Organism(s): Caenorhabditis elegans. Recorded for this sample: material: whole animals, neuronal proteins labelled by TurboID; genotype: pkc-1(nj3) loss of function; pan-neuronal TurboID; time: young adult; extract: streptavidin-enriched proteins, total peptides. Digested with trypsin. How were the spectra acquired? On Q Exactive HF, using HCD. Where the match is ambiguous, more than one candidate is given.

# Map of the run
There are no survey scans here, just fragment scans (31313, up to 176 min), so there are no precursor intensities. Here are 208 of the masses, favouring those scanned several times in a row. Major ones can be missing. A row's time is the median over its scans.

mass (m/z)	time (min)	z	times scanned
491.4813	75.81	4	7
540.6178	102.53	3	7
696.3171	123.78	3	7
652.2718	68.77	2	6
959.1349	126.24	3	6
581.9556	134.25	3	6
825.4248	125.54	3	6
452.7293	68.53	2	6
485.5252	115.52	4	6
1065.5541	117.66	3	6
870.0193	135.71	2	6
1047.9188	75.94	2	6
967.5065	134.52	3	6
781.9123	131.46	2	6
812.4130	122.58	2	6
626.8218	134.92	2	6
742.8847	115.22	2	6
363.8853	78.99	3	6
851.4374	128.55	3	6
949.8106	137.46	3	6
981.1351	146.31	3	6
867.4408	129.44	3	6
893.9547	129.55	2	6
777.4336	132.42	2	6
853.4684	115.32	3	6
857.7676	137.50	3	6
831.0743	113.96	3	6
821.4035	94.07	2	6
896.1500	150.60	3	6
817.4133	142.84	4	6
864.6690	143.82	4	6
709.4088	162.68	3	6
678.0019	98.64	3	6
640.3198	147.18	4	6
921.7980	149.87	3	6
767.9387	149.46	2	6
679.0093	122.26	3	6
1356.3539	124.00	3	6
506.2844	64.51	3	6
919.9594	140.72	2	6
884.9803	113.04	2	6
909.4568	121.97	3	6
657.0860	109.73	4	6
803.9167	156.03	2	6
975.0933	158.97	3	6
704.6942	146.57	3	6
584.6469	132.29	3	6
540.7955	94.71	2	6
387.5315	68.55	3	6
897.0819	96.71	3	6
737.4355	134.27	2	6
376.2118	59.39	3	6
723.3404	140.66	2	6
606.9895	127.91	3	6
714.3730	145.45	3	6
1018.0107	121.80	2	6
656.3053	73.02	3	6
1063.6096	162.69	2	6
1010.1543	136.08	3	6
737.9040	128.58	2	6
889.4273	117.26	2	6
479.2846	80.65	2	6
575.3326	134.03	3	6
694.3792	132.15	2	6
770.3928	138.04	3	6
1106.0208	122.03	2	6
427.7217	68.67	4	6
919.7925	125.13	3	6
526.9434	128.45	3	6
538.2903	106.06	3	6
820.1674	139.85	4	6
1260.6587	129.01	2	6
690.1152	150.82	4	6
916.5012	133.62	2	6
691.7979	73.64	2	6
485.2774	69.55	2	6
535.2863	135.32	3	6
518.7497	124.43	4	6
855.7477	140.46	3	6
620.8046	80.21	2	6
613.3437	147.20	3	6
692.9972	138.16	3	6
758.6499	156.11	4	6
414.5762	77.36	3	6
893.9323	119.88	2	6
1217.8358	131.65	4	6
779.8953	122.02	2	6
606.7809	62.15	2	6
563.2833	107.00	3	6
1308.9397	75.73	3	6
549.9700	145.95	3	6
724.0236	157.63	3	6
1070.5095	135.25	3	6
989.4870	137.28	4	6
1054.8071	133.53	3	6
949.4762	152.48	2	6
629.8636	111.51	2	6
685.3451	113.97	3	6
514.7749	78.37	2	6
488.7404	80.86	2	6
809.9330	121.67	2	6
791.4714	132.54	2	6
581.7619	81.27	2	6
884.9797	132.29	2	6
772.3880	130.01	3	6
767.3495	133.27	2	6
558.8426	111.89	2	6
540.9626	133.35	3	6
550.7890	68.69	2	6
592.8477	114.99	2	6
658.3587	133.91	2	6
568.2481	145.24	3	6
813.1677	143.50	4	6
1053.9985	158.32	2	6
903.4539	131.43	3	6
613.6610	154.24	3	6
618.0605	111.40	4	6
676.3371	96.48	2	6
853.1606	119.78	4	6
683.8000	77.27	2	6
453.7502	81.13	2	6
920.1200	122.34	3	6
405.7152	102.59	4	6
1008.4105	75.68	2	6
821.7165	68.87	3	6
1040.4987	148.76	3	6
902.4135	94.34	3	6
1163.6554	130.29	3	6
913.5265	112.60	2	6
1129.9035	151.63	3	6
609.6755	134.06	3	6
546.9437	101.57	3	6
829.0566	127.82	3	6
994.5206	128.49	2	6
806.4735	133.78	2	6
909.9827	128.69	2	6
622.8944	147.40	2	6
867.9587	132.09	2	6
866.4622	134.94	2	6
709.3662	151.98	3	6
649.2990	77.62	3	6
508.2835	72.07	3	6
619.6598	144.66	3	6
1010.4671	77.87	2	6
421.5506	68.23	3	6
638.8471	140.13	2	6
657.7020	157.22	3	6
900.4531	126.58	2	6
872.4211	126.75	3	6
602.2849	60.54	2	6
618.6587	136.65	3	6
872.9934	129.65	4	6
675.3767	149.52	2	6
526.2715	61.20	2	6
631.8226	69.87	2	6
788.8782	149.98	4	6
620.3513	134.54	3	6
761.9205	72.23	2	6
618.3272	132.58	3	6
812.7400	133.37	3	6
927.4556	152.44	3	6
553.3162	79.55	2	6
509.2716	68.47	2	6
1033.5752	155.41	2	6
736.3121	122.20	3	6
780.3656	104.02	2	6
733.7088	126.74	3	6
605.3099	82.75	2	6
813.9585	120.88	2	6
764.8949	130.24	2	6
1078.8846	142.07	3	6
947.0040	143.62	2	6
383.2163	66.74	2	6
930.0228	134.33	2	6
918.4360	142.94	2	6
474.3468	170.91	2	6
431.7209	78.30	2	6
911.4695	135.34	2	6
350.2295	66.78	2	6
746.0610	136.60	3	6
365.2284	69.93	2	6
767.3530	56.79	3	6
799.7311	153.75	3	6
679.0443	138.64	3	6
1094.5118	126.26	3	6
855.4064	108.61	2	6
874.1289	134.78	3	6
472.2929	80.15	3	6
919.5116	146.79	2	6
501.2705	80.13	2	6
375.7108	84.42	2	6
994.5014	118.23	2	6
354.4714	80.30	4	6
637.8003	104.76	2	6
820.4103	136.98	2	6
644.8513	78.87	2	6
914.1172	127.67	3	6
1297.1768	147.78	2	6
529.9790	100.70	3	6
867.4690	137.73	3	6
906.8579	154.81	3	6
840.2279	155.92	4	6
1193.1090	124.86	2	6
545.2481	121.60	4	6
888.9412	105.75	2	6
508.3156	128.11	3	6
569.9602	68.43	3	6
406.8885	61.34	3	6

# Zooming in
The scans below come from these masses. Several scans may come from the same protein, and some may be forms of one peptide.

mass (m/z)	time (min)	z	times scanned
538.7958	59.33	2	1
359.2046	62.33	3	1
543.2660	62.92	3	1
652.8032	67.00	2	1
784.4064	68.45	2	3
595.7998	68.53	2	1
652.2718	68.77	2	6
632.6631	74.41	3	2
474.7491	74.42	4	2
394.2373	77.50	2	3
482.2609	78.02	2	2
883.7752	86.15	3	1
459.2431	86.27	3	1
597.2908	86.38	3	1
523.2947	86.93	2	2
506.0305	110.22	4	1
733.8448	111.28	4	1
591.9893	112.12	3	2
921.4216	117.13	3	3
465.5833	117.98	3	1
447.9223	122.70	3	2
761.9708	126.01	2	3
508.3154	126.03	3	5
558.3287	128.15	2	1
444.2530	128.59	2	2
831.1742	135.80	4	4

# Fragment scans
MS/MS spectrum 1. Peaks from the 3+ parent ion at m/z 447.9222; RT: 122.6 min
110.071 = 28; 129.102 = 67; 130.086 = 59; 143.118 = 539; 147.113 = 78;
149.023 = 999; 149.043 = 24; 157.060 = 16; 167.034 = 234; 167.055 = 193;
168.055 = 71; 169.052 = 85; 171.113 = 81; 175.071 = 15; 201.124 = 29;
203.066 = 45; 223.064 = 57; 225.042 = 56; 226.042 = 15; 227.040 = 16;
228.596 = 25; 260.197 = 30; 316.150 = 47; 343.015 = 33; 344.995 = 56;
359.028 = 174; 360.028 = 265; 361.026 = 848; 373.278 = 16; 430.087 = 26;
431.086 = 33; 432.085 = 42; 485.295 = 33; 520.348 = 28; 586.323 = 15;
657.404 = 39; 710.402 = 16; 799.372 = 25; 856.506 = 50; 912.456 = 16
Fragment annotation:
147.11,y1
260.20,y2
373.28,y3
520.35,y4
657.40,y5
856.51,y7
485.30,y8 2+
586.32,y10 2+
171.11,b2
129.10,y1-H2O
130.09,y1-NH3
143.12,a2
316.15,int ISD
110.07,immonium H
Candidate: GISDLAQHFLLK [0.99]
From: T-complex protein 1 subunit gamma (cct-3, Q9N4J8)

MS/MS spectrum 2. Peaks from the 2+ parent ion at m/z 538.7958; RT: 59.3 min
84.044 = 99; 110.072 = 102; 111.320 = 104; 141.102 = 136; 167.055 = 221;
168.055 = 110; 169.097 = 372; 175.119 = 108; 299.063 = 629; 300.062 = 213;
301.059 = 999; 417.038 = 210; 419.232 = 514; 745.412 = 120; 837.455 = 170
Fragment annotation:
175.12,y1
837.46,y8
419.23,y8 2+
169.10,b2
141.10,a2
84.04,immonium Q-NH3
Candidate: APAPPAPQTAR [0.90]
From: Ubiquitin carboxyl-terminal hydrolase (CELE_Y55F3AM.9, Q9N370)

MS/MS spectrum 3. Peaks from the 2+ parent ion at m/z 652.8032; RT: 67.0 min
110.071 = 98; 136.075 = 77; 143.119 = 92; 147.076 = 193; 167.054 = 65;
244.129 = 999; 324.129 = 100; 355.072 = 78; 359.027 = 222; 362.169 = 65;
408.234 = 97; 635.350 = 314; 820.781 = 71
Fragment annotation:
147.08,y1
244.13,y2
143.12,a2
Candidate: AVGGEKQEMMPQ [0.60]
From: T-complex protein 1 subunit gamma (cct-3, Q9N4J8), if the peptide is right

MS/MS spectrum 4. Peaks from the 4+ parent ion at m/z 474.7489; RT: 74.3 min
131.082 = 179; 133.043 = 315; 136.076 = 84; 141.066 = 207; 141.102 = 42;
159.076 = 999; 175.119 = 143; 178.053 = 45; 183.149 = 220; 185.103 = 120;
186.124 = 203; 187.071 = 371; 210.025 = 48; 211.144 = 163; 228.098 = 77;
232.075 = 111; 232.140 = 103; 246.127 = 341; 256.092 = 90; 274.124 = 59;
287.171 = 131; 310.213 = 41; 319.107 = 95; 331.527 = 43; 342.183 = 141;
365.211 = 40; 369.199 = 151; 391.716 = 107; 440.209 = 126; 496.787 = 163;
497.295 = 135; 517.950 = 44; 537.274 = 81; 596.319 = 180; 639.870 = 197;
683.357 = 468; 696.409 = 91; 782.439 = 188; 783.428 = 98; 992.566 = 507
Fragment annotation:
175.12,y1
232.14,y2
369.20,y3
185.10,y3 2+
596.32,y6
683.36,y7
342.18,y7 2+
391.72,y8 2+
992.57,y10
496.79,y10 2+
331.53,y10 3+
639.87,y13 2+
696.41,y14 2+
517.95,y15 3+
187.07,b2
256.09,b3-H2O
159.08,a2
183.15,int PI-CO
186.12,int GK
211.14,int PI
232.08,int AC[Carbamidomethyl]
246.13,int C[Carbamidomethyl]I-CO
274.12,int C[Carbamidomethyl]I
287.17,int TGK
310.21,int PIV
319.11,int SAC[Carbamidomethyl]
133.04,immonium C(cam)
Candidate: DASAC[Carbamidomethyl]ITGKPIVSGGIHGR [0.99]
From: Glutamate dehydrogenase (gdh-1, Q23621)

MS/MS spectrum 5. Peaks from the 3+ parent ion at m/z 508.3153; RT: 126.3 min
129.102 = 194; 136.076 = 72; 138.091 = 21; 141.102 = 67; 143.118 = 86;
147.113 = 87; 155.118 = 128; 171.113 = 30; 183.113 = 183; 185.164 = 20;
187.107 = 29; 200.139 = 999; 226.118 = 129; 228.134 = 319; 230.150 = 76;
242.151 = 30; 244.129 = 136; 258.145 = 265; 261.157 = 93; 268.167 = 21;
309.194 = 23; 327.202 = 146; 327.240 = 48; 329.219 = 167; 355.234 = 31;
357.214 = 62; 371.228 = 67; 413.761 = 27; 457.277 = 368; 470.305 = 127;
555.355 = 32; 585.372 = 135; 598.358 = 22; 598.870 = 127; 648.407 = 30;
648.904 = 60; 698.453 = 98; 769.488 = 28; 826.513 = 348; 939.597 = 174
Fragment annotation:
147.11,y1
261.16,y2
457.28,y4
585.37,y5
698.45,y6
769.49,y7
826.51,y8
413.76,y8 2+
939.60,y9
470.31,y9 2+
555.36,y11 2+
598.87,y12 2+
648.41,y13 2+
228.13,b2
327.20,b3
129.10,y1-H2O
244.13,y2-NH3
309.19,b3-H2O
200.14,a2
143.12,int GI-CO
171.11,int GI
187.11,int VS
242.15,int LGA
258.15,int SGI
355.23,int ILGA
357.21,int LVSG
371.23,int SGIL
Candidate: NLVSGILGAIKPVNK [0.99]
From: Glutamate dehydrogenase (gdh-1, Q23621)

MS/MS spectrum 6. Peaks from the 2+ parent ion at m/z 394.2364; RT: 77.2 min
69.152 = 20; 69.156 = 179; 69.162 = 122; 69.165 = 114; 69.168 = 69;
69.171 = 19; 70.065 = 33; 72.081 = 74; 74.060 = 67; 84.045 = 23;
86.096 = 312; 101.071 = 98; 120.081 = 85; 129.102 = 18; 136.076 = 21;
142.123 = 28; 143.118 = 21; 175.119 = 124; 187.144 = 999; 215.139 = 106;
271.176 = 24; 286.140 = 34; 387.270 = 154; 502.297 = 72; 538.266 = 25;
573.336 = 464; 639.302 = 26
Fragment annotation:
175.12,y1
387.27,y3
502.30,y4
573.34,y5
215.14,b2
271.18,y2-NH3
74.06,a1
187.14,a2
286.14,int ADV
72.08,immonium V
86.10,immonium L/I
Candidate: TIADVIR [0.98]
From: T-complex protein 1 subunit gamma (cct-3, Q9N4J8)

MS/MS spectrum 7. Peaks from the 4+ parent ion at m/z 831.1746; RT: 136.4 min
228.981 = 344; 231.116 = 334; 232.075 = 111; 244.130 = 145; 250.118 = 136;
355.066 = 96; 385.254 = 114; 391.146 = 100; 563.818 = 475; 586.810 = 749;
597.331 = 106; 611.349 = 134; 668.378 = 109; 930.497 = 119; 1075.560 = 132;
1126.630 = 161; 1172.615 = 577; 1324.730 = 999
Fragment annotation:
597.33,y5
668.38,y6
930.50,y8
1126.63,y10
563.82,y10 2+
1324.73,y12
231.12,b2
391.15,b3
232.08,int C[Carbamidomethyl]A
Candidate: MVC[Carbamidomethyl]AVC[Carbamidomethyl]SLHQLVNSPTSIPTPVYVAHELAK [0.60]
From: Piwi domain-containing protein (csr-1, H2KZD5), if the peptide is right

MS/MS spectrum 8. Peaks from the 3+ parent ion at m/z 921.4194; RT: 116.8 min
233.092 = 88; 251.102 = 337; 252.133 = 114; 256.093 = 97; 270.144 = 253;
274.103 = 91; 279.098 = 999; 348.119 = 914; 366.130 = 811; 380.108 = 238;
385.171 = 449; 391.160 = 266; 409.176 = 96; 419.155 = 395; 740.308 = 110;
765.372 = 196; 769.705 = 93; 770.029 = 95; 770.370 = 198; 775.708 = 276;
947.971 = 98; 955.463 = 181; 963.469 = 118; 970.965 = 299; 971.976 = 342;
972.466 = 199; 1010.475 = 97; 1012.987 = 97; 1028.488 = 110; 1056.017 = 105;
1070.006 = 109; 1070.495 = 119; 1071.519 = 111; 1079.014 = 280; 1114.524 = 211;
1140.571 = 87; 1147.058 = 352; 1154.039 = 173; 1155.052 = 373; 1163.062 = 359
Fragment annotation: nothing assigned
Candidate: no reliable match

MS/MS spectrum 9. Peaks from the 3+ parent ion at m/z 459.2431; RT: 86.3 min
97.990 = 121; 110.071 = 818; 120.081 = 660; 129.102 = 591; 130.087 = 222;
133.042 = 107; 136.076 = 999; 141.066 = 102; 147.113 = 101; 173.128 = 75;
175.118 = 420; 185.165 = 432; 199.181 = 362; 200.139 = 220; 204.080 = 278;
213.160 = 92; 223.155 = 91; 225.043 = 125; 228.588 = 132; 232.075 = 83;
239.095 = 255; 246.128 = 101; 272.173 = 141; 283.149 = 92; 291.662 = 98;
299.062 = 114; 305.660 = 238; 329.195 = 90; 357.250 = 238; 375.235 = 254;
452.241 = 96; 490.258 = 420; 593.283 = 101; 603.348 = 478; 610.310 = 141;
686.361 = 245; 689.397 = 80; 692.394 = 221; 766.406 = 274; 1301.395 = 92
Fragment annotation:
175.12,y1
375.24,y3
490.26,y4
603.35,y5
766.41,y6
452.24,y7 2+
610.31,b5
305.66,b5 2+
593.28,b5-NH3
110.07,immonium H
133.04,immonium C(cam)
136.08,immonium Y
Candidate: KC[Carbamidomethyl]LAHYLDLSR [0.99]
From: 26S proteasome non-ATPase regulatory subunit 3 (rpn-3, Q04908)

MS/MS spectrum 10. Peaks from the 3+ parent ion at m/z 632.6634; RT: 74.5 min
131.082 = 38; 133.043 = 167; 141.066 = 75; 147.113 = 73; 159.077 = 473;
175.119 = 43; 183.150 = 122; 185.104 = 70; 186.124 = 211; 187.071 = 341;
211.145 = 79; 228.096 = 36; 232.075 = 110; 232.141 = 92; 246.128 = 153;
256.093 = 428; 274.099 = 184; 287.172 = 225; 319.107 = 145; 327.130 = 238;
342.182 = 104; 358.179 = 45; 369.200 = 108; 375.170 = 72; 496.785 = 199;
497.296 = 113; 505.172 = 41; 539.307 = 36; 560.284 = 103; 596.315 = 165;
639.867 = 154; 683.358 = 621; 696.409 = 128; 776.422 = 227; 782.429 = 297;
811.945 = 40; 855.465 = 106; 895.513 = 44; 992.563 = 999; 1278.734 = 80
The same neutral mass as scan 4, at another charge and at about the same time. Shared peaks include scan 4's y3, y3 2+, y7, y7 2+, y10, y10 2+, y13 2+ and y14 2+.
Fragment annotation:
175.12,y1
232.14,y2
369.20,y3
185.10,y3 2+
539.31,y5
683.36,y7
342.18,y7 2+
782.43,y8
895.51,y9
992.56,y10
496.79,y10 2+
1278.73,y13
639.87,y13 2+
696.41,y14 2+
776.42,y15 2+
811.95,y16 2+
855.47,y17 2+
187.07,b2
274.10,b3
505.17,b5
256.09,b3-H2O
327.13,b4-H2O
159.08,a2
183.15,int PI-CO
186.12,int GK
211.15,int PI
232.08,int AC[Carbamidomethyl]
287.17,int TGK
319.11,int SAC[Carbamidomethyl]
375.17,int C[Carbamidomethyl]IT
133.04,immonium C(cam)
Candidate: DASAC[Carbamidomethyl]ITGKPIVSGGIHGR [0.99]
From: Glutamate dehydrogenase (gdh-1, Q23621)

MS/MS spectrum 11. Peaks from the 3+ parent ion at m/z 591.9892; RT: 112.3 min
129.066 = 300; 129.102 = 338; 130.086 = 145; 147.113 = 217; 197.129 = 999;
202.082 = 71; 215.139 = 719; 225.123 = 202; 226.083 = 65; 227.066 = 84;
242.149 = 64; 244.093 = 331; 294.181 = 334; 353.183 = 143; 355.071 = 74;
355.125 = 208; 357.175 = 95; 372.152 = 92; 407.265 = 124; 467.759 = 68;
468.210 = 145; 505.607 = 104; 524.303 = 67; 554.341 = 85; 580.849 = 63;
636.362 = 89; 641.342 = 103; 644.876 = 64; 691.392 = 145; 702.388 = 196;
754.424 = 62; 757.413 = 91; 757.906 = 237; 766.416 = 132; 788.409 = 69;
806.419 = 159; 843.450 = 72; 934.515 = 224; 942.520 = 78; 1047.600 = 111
Fragment annotation:
147.11,y1
294.18,y2
407.27,y3
691.39,y5
806.42,y6
934.52,y7
467.76,y7 2+
1047.60,y8
524.30,y8 2+
580.85,y9 2+
644.88,y10 2+
702.39,y11 2+
766.42,y12 2+
129.10,y1-H2O
130.09,y1-NH3
788.41,y6-H2O
636.36,y10-NH3 2+
757.41,y12-H2O 2+
757.91,y12-NH3 2+
225.12,b2-H2O
353.18,b3-H2O
468.21,b4-H2O
215.14,a2
242.15,int IQ
244.09,int QD
357.18,int IQD
372.15,int QDQ
Candidate: EIQDQLIKDHFLFK [0.99]
From: Probable arginine kinase F46H5.3 (F46H5.3, Q10454)

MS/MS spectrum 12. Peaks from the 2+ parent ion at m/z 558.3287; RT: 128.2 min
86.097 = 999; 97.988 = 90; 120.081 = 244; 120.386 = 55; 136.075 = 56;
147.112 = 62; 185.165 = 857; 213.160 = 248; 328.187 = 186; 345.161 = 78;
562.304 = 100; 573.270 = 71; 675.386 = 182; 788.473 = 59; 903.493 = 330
Fragment annotation:
147.11,y1
562.30,y5
675.39,y6
788.47,y7
903.49,y8
213.16,b2
328.19,b3
185.17,a2
345.16,int LC[Carbamidomethyl]A
86.10,immonium L/I
Candidate: VLDILC[Carbamidomethyl]ALAK [0.99]
From: Ribosomal RNA-processing protein 12-like conserved domain-containing protein (CELE_Y46E12BL.2, Q965N8)

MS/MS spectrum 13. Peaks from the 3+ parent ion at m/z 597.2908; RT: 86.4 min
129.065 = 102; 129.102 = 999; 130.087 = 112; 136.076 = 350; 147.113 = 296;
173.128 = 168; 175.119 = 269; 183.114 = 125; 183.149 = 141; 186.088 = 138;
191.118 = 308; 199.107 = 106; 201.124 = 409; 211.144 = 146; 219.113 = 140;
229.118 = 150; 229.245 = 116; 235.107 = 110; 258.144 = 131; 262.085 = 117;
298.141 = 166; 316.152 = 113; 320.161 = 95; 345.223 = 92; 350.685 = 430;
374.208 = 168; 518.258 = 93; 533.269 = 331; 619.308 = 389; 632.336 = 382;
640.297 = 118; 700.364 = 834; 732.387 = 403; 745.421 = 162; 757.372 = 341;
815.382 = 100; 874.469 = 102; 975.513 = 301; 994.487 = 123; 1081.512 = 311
Fragment annotation: nothing assigned
Candidate: no confident match

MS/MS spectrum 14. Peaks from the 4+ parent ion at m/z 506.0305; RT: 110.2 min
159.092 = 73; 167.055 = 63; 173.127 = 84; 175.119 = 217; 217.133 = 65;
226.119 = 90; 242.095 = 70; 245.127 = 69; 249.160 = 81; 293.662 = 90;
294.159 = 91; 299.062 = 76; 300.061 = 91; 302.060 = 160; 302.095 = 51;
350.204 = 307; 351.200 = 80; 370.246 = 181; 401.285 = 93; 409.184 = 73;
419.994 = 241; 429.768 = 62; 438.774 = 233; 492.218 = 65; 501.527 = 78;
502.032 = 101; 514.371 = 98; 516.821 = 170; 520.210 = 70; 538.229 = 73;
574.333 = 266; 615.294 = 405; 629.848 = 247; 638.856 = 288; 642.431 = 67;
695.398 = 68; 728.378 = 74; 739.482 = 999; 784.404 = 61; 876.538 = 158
Fragment annotation:
175.12,y1
401.29,y3
514.37,y4
642.43,y5
739.48,y6
370.25,y6 2+
876.54,y7
438.77,y7 2+
516.82,y9 2+
574.33,y10 2+
638.86,y11 2+
695.40,y12 2+
629.85,y11-H2O 2+
242.10,b2-H2O
615.29,b5-NH3
728.38,b6-NH3
501.53,p-H2O 4+
217.13,int PF-CO
226.12,int PQ
245.13,int PF
409.18,int DGVH
Candidate: QMKPFIEDGVHPQLLIR [0.99]
From: T-complex protein 1 subunit eta (cct-7, Q9TZS5)

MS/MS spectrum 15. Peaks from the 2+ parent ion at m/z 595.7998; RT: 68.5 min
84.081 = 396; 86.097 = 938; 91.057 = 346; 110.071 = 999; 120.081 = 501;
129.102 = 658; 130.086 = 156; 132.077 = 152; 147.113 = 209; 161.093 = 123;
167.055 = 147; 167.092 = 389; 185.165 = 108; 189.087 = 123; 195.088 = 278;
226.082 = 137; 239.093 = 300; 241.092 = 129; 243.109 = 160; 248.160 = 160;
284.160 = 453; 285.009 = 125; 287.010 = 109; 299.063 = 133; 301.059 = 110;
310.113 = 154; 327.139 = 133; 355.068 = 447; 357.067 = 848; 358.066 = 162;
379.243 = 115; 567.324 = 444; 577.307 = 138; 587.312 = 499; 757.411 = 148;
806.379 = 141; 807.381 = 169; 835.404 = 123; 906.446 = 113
Fragment annotation: nothing assigned
Candidate: none found

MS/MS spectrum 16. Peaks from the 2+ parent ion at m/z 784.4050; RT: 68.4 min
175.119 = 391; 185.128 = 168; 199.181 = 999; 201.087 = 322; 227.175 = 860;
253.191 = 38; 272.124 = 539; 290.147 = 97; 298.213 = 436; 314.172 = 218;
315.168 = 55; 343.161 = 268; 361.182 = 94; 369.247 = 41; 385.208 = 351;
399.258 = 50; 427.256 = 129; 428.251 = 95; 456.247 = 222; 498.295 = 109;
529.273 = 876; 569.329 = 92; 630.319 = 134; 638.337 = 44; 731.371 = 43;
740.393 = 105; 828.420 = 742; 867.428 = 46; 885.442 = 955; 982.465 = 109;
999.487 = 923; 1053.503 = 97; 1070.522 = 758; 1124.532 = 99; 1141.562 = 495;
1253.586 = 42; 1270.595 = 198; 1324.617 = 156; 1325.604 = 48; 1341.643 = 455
Fragment annotation:
175.12,y1
290.15,y2
361.18,y3
529.27,y5
630.32,y6
731.37,y7
828.42,y8
885.44,y9
999.49,y10
1070.52,y11
1141.56,y12
1270.60,y13
1341.64,y14
227.18,b2
298.21,b3
427.26,b4
498.30,b5
569.33,b6
740.39,b8
867.43,y9-H2O
982.47,y10-NH3
1053.50,y11-NH3
1124.53,y12-NH3
1253.59,y13-NH3
1324.62,y14-NH3
199.18,a2
399.26,a4
185.13,int IA
201.09,int AE
272.12,int AEA
314.17,int IAE
343.16,int AEAA
385.21,int IAEA
Candidate: IIAEAANGPTTPAADR [0.99]
From: Glutamate dehydrogenase (gdh-1, Q23621)

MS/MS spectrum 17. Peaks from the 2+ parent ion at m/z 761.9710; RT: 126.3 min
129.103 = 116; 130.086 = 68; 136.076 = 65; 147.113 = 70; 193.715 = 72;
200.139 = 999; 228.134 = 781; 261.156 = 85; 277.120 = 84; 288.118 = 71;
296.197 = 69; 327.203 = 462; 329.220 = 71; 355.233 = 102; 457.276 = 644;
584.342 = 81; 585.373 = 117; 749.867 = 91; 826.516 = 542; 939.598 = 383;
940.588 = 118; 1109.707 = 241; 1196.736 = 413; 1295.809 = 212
Same neutral mass as scan 5, in a different charge state and at about the same time. Recurring here: that scan's b2, b3, y1, y2, y4, y5, y8 and y9.
Fragment annotation:
147.11,y1
261.16,y2
457.28,y4
585.37,y5
826.52,y8
939.60,y9
1109.71,y11
1196.74,y12
1295.81,y13
228.13,b2
327.20,b3
584.34,b6
129.10,y1-H2O
130.09,y1-NH3
200.14,a2
355.23,int ILGA
Candidate: NLVSGILGAIKPVNK [0.99]
From: Glutamate dehydrogenase (gdh-1, Q23621)

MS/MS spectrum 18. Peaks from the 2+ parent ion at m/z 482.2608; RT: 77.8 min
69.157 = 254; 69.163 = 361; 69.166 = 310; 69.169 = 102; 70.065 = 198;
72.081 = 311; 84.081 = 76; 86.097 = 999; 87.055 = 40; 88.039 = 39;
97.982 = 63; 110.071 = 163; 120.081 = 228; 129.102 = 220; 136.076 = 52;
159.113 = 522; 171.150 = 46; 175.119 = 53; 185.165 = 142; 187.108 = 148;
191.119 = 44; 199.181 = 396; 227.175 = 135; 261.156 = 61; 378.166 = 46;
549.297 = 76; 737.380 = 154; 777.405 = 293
Fragment annotation:
175.12,y1
549.30,y5
777.41,y7
187.11,b2
159.11,a2
72.08,immonium V
86.10,immonium L/I
88.04,immonium D
Candidate: SVDLSSISR [0.85]
From: Uncharacterized protein (CELE_ZK1058.9, C9IY21)

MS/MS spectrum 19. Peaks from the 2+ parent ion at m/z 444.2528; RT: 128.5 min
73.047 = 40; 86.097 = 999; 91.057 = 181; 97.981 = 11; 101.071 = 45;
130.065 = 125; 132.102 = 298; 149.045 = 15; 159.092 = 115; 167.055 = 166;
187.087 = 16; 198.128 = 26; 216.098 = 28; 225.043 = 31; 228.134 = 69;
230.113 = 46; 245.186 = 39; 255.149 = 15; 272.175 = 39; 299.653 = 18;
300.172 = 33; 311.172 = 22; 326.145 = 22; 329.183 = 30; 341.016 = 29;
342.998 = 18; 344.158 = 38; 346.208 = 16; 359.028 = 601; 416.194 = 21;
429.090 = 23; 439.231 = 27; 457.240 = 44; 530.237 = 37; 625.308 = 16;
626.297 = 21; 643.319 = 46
Fragment annotation: nothing assigned
Candidate: not identified

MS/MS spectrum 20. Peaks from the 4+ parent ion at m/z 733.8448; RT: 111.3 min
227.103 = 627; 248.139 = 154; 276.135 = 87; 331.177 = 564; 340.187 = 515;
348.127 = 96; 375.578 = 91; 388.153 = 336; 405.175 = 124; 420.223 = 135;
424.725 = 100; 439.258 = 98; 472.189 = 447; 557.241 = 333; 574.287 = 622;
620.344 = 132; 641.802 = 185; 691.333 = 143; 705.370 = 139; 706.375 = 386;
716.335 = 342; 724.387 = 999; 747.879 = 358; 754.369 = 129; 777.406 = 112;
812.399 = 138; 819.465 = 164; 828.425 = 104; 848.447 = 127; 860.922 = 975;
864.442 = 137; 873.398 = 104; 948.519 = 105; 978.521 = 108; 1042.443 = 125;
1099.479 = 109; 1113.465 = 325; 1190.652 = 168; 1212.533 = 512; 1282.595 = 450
Fragment annotation:
706.38,y6
777.41,y7
848.45,y8
424.73,y8 2+
1282.60,y12
641.80,y12 2+
691.33,y13 2+
747.88,y14 2+
812.40,y15 2+
860.92,y16 2+
574.29,y16 3+
754.37,b8
1113.47,b11
557.24,b11 2+
1212.53,b12
227.10,int PE
340.19,int PEL
405.18,int FDAA
439.26,int VPEL
Candidate: LGPDGKGEDEDVPELVGDFDAASKNETK [0.90]
From: Transcription factor BTF3 homolog (icd-1, Q18885)

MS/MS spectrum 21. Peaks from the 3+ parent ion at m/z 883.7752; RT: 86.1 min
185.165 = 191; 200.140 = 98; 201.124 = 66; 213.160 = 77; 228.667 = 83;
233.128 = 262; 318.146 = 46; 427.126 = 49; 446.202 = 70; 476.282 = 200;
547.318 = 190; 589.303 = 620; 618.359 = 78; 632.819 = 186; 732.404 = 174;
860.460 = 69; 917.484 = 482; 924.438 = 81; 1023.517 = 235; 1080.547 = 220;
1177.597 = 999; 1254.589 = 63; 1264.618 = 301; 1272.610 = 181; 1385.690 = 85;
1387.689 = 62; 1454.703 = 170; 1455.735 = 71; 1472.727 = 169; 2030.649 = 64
Fragment annotation:
476.28,y4
547.32,y5
618.36,y6
732.40,y7
860.46,y8
917.48,y9
1080.55,y10
1177.60,y11
589.30,y11 2+
632.82,y12 2+
213.16,b2
1272.61,b13
1385.69,b14
1472.73,b15
924.44,b9-H2O
1023.52,b10-H2O
1254.59,b13-H2O
1454.70,b15-H2O
185.17,a2
201.12,int VT
318.15,int PYG
446.20,int PYGQ
Candidate: IVTETHSSSVSSGLSPYGQNAASTIR [0.90]
From: Intermediate filament protein ifa-2 (mua-6, O02365)

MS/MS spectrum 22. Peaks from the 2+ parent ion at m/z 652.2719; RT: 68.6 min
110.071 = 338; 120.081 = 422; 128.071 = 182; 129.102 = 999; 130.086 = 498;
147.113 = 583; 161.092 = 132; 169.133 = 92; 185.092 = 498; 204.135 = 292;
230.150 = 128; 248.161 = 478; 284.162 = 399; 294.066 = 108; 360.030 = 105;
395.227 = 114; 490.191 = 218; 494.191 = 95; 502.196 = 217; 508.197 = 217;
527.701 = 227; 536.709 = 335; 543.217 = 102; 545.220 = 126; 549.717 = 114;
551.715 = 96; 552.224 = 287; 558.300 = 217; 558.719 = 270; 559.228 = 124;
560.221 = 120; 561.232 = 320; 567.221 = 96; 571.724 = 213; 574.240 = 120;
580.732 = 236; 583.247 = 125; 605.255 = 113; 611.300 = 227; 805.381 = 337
Fragment annotation: nothing assigned
Candidate: no confident match

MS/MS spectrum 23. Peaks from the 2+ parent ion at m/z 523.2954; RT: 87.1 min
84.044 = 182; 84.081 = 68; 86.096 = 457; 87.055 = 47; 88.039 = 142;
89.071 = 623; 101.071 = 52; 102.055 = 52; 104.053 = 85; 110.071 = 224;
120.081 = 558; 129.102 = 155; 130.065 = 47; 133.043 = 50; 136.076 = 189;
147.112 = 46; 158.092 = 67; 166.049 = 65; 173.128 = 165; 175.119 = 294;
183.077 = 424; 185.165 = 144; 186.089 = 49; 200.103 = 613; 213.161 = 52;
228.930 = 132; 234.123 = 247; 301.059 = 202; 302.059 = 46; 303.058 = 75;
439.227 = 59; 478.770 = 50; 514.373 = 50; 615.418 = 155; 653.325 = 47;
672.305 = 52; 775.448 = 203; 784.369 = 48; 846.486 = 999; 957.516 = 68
Fragment annotation:
175.12,y1
514.37,y4
615.42,y5
775.45,y6
846.49,y7
200.10,b2
158.09,y1-NH3
957.52,y8-NH3
478.77,y8-H2O 2+
183.08,b2-NH3
84.04,immonium Q-NH3
86.10,immonium L/I
101.07,immonium Q
133.04,immonium C(cam)
Candidate: AQAC[Carbamidomethyl]TLLLR [0.99]
From: T-complex protein 1 subunit eta (cct-7, Q9TZS5)

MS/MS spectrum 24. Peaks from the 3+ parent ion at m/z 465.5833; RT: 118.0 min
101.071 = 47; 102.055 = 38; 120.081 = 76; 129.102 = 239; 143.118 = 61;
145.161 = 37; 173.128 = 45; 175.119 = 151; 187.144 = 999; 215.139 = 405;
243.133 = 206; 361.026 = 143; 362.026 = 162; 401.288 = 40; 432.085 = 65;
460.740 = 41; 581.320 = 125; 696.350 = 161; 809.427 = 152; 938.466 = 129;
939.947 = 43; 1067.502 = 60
Fragment annotation:
175.12,y1
581.32,y4
696.35,y5
809.43,y6
938.47,y7
1067.50,y8
215.14,b2
460.74,y7-H2O 2+
187.14,a2
243.13,int LE
102.06,immonium E
120.08,immonium F
Candidate: TILEEIDFMKR [0.99]
From: Intermediate filament protein ifa-2 (mua-6, O02365) (or a close relative)

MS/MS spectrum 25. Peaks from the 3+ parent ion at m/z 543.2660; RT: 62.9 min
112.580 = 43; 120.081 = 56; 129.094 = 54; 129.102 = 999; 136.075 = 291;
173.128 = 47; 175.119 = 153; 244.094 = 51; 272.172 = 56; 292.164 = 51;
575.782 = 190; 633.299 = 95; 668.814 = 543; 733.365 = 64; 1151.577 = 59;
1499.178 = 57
Fragment annotation:
175.12,y1
575.78,y9 2+
633.30,y10 2+
668.81,y11 2+
292.16,b2
244.09,int DQ
136.08,immonium Y
Candidate: YKADQYNVADRER [0.90]
From: Ig-like domain-containing protein (zig-11, Q9BPN5)

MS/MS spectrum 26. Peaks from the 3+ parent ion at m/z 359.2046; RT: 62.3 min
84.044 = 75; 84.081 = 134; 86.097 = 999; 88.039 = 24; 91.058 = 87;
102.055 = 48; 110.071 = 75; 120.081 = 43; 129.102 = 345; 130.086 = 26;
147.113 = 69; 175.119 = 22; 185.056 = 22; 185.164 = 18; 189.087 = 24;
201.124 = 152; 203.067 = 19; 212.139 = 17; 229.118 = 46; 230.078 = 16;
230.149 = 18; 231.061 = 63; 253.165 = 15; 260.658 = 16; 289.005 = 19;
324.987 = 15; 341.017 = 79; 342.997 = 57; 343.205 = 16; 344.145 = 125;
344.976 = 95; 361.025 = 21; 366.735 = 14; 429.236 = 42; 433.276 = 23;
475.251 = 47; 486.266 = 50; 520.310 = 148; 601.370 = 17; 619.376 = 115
Fragment annotation:
147.11,y1
433.28,y4
520.31,y5
260.66,y5 2+
619.38,y6
366.74,y7 2+
229.12,b2
344.15,b3
129.10,y1-H2O
130.09,y1-NH3
601.37,y6-H2O
201.12,a2
203.07,int DD-CO
212.14,int TK-H2O
230.15,int TK
231.06,int DD
84.08,immonium K-NH3
86.10,immonium L/I
88.04,immonium D
Candidate: IDDIVSGTKK [0.99]
From: T-complex protein 1 subunit gamma (cct-3, Q9N4J8)

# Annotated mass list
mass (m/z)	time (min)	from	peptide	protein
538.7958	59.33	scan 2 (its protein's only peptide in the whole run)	APAPPAPQTAR	Ubiquitin carboxyl-terminal hydrolase (Q9N370) (rests on one peptide)
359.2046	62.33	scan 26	IDDIVSGTKK	cct-3
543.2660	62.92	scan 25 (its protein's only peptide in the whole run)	YKADQYNVADRER	zig-11 (rests on one peptide)
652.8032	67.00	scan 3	AVGGEKQEMMPQ (uncertain)	cct-3, if the peptide is right
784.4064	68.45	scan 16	IIAEAANGPTTPAADR	gdh-1
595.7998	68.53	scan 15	not assigned	-
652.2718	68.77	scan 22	not assigned	-
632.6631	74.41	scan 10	DASAC[Carbamidomethyl]ITGKPIVSGGIHGR	gdh-1
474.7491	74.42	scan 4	DASAC[Carbamidomethyl]ITGKPIVSGGIHGR	gdh-1
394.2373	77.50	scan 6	TIADVIR	cct-3
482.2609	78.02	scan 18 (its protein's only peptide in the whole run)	SVDLSSISR	Uncharacterized protein (C9IY21) (rests on one peptide)
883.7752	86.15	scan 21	IVTETHSSSVSSGLSPYGQNAASTIR	mua-6
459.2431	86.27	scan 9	KC[Carbamidomethyl]LAHYLDLSR	rpn-3
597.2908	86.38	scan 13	not assigned	-
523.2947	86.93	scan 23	AQAC[Carbamidomethyl]TLLLR	cct-7
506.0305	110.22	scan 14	QMKPFIEDGVHPQLLIR	cct-7
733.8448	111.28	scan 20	LGPDGKGEDEDVPELVGDFDAASKNETK	icd-1
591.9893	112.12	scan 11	EIQDQLIKDHFLFK	F46H5.3
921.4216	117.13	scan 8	not assigned	-
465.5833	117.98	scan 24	TILEEIDFMKR	mua-6 (or a close relative)
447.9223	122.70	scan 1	GISDLAQHFLLK	cct-3
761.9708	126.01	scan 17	NLVSGILGAIKPVNK	gdh-1
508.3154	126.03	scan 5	NLVSGILGAIKPVNK	gdh-1
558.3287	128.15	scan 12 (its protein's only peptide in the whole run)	VLDILC[Carbamidomethyl]ALAK	Ribosomal RNA-processing protein 12-like conserved domain-containing protein (Q965N8) (rests on one peptide)
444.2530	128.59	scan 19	not assigned	-
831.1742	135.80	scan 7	MVC[Carbamidomethyl]AVC[Carbamidomethyl]SLHQLVNSPTSIPTPVYVAHELAK (uncertain)	csr-1, if the peptide is right

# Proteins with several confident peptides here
- Scans 1, 6 and 26: 3 peptides of T-complex protein 1 subunit gamma (cct-3, Q9N4J8). These scans cover residues 34-40, 298-309 and 522-531 of its 543 residues. Scan 3 may belong here too.
- Scans 4, 5, 10, 16 and 17: 3 peptides of Glutamate dehydrogenase (gdh-1, Q23621). These scans cover residues 78-92, 228-246 and 380-395 of its 536 residues.
- Scans 14 and 23: 2 peptides of T-complex protein 1 subunit eta (cct-7, Q9TZS5). These scans cover residues 107-123 and 365-373 of its 535 residues.
- Scans 21 and 24: 2 peptides of Intermediate filament protein ifa-2 (mua-6, O02365). These scans cover residues 40-65 and 239-249 of its 581 residues. 1 of the peptides could also come from a close relative.